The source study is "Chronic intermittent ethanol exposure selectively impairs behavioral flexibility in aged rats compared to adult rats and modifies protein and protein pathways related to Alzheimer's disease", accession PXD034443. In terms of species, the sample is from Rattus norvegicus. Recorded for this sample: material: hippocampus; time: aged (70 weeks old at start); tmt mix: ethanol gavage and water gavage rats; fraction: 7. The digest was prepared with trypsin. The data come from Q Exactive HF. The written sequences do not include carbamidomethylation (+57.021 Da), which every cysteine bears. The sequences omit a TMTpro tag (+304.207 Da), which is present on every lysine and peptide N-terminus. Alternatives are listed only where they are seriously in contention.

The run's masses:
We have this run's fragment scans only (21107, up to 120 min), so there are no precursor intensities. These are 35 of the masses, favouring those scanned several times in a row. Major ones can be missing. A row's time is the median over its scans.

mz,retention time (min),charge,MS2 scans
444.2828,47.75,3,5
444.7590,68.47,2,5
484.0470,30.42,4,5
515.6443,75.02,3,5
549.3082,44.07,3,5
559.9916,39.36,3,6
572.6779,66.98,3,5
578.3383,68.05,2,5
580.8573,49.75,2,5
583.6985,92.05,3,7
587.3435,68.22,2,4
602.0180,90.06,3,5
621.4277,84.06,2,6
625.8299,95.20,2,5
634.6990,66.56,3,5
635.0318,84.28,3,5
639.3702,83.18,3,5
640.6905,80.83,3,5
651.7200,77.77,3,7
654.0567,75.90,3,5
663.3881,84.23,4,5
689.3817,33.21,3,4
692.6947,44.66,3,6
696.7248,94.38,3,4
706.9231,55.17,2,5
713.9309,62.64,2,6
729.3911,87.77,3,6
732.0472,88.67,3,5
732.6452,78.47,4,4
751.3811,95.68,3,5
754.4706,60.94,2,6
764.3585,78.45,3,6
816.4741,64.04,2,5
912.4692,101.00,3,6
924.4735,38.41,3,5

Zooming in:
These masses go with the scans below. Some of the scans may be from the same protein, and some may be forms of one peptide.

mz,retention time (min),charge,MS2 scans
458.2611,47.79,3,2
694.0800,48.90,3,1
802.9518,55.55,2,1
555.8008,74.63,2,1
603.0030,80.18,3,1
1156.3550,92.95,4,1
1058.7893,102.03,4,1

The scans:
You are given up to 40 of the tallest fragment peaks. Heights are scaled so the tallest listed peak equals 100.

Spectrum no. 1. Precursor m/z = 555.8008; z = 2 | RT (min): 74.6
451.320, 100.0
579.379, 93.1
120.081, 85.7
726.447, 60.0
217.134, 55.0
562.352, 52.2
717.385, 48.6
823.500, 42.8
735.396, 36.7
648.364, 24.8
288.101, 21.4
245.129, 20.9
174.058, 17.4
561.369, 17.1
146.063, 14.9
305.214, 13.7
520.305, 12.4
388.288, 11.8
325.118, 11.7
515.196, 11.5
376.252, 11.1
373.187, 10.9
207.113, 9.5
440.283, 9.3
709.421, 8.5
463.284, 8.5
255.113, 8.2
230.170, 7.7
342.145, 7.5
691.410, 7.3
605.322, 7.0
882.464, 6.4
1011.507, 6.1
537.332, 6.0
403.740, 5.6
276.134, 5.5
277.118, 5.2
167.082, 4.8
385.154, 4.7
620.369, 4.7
Top candidate: unidentified

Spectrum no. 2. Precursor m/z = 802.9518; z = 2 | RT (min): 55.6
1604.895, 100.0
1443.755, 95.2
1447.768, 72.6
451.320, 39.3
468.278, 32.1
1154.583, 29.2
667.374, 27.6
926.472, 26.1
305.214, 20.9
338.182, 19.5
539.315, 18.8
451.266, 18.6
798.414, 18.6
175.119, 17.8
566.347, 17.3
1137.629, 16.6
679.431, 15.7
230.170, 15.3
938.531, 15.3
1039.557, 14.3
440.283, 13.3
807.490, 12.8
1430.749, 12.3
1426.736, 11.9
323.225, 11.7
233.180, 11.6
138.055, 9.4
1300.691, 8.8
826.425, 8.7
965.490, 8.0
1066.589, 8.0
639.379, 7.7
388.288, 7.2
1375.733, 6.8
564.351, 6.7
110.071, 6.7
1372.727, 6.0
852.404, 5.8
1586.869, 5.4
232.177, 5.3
Top candidate: YAQMQLDK (confidence 0.99)
From: Beclin-1 (Becn1, Q91XJ1)
Annotation: prec 1604.90 | y1 451.32 | b1 468.28 | b7 1154.58 | b3 667.37 | b5 926.47 | tag ion 305.21 | b2 539.32 | b4 798.41 | y2 566.35 | y7 1137.63 | y3 679.43 | y5 938.53 | b6 1039.56 | a1 440.28 | y4 807.49 | y6 1066.59 | a3 639.38

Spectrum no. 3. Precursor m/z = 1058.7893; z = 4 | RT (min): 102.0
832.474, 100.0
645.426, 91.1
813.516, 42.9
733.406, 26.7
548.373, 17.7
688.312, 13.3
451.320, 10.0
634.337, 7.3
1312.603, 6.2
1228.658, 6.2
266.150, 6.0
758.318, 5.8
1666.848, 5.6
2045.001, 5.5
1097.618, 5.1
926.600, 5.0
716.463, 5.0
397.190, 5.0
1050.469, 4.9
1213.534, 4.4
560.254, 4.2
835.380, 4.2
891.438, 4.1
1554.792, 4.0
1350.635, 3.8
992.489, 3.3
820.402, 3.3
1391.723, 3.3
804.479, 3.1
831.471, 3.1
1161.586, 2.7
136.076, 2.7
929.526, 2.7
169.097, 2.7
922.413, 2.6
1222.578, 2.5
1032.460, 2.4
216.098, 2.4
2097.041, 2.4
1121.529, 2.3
Top candidate: AEEVVPPAMYQFSQYVCQQTGLEMSQLPAPPK (confidence 0.90)
From: MICOS complex subunit MIC13 (Micos13, M0R719)
Annotation: b5 832.47 | y3 645.43 | y5 813.52 | b4 733.41 | y2 548.37 | int PPAMYQ 688.31 | y1 451.32 | b3 634.34 | b9 1228.66 | int PPA 266.15 | b12 1666.85 | b15 2045.00 | b8 1097.62 | y6 926.60 | y4 716.46 | int PPAM 397.19 | int PPAMY 560.25 | b10 1391.72 | a5 804.48 | immonium Y 136.08 | b6 929.53 | int PA 169.10 | int SQ 216.10

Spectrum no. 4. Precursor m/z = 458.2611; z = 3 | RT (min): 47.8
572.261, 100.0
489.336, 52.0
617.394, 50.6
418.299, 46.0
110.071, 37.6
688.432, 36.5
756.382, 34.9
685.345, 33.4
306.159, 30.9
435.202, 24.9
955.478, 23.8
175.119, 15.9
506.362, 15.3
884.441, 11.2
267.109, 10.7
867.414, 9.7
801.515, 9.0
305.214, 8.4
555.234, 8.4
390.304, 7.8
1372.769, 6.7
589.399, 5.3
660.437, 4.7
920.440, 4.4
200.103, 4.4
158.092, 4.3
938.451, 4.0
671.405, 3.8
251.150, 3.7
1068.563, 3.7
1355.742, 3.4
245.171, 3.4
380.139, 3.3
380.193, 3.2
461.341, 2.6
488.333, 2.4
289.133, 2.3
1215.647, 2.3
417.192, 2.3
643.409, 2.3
Top candidate: LAQALHEMR (confidence 0.99)
From: Lamin-B1 (Lmnb1, P70615)
Annotation: y4 572.26 | b2 489.34 | b3 617.39 | b1 418.30 | immonium H 110.07 | b4 688.43 | y6 756.38 | y5 685.35 | y2 306.16 | y3 435.20 | y8 955.48 | y1 175.12 | y7 884.44 | int HE 267.11 | y7-NH3 867.41 | b5 801.52 | tag ion 305.21 | y4-NH3 555.23 | a1 390.30 | prec 1372.77 | a3 589.40 | a4 660.44 | int AQ 200.10 | y1-NH3 158.09 | y8-NH3 938.45 | b4-NH3 671.41 | int LH 251.15 | int LHE 380.19 | a2 461.34 | y2-NH3 289.13 | y3-H2O 417.19

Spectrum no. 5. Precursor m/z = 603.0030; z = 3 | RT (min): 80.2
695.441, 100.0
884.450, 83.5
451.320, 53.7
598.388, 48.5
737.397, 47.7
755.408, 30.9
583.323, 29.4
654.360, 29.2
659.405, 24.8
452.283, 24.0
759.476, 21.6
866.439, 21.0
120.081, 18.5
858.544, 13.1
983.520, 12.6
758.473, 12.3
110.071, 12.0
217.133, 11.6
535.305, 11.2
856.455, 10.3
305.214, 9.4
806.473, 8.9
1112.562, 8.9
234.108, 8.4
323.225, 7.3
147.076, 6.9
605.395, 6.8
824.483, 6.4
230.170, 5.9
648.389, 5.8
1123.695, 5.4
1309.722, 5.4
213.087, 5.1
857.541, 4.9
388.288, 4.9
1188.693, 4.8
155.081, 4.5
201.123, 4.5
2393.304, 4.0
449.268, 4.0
Top candidate: FMATEVEPFK (confidence 0.99)
From: Metal transporter (Cnnm1, A0A8I6G7K3)
Annotation: y3 695.44 | b5 884.45 | y1 451.32 | y2 598.39 | b4-H2O 737.40 | b4 755.41 | b2 583.32 | b3 654.36 | b1 452.28 | b5-H2O 866.44 | immonium F 120.08 | b6 983.52 | a5 856.46 | tag ion 305.21 | y4-H2O 806.47 | b7 1112.56 | y4 824.48

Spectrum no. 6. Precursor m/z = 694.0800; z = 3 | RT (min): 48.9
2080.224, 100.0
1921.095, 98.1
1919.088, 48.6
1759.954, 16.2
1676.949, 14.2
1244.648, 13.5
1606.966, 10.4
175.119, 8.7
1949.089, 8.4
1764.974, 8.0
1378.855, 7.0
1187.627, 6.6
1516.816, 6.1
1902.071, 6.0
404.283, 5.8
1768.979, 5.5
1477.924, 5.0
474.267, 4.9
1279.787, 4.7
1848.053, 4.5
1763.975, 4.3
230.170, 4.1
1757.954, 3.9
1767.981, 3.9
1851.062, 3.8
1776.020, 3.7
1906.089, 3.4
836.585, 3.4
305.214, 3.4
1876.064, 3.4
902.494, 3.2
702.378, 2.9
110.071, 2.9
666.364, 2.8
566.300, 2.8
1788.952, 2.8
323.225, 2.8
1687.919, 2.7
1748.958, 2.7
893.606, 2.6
Top candidate: VKGPSTTVVEVAER (confidence 0.99)
From: 3',5'-cyclic-AMP phosphodiesterase 4A (Pde4a, P54748)
Annotation: prec 2080.22 | y13 1676.95 | y12 1244.65 | b10 1606.97 | y1 175.12 | b8 1378.86 | y11 1187.63 | b1 404.28 | b9 1477.92 | y4 474.27 | b7 1279.79 | b2 836.59 | tag ion 305.21 | y8 902.49 | y6 702.38 | b3 893.61

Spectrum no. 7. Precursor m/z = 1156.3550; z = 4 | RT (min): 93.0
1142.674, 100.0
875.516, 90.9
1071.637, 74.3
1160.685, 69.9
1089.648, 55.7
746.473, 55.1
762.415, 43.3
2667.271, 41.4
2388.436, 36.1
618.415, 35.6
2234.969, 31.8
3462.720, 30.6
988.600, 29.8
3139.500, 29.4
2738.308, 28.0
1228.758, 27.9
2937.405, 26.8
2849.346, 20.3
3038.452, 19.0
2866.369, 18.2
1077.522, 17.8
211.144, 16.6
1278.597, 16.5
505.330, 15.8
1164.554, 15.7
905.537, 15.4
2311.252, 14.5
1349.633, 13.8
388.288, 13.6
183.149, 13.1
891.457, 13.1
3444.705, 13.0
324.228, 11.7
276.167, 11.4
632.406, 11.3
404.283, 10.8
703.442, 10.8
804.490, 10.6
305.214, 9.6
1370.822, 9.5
Top candidate: VTIQELTAPLLTTAQAKPGESQEEEANSGEEPFIETR (confidence 0.99)
From: Beclin-1 (Becn1, Q91XJ1)
Annotation: b8-H2O 1142.67 | b5 875.52 | b7-H2O 1071.64 | b8 1160.69 | b7 1089.65 | b4 746.47 | y6 762.42 | y21 2667.27 | b17 2388.44 | b3 618.42 | y20 2234.97 | y29 3462.72 | b6 988.60 | y26 3139.50 | y22 2738.31 | y24 2937.41 | y23-NH3 2849.35 | y25 3038.45 | y23 2866.37 | y9 1077.52 | int PL 211.14 | y11 1278.60 | b2 505.33 | y10 1164.55 | y12 1349.63 | int PL-CO 183.15 | y7 891.46 | y29-H2O 3444.71 | int PLL 324.23 | y2 276.17 | int QAK 632.41 | b1 404.28 | int AQAK 703.44 | tag ion 305.21 | b10 1370.82

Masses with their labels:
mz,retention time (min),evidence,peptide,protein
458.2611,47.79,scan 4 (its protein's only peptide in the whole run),LAQALHEMR,Lmnb1 (rests on one peptide)
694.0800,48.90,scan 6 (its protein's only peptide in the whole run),VKGPSTTVVEVAER,Pde4a (rests on one peptide)
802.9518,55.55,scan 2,YAQMQLDK,Becn1
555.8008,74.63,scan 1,unassigned,-
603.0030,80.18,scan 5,FMATEVEPFK,Cnnm1
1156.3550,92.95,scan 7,VTIQELTAPLLTTAQAKPGESQEEEANSGEEPFIETR,Becn1
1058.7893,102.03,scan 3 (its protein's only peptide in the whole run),AEEVVPPAMYQFSQYVCQQTGLEMSQLPAPPK,Micos13 (rests on one peptide)

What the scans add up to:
- Scans 2 and 7: 2 peptides of Beclin-1 (Becn1, Q91XJ1). These scans cover residues 36-72 and 254-261 of its 448 residues.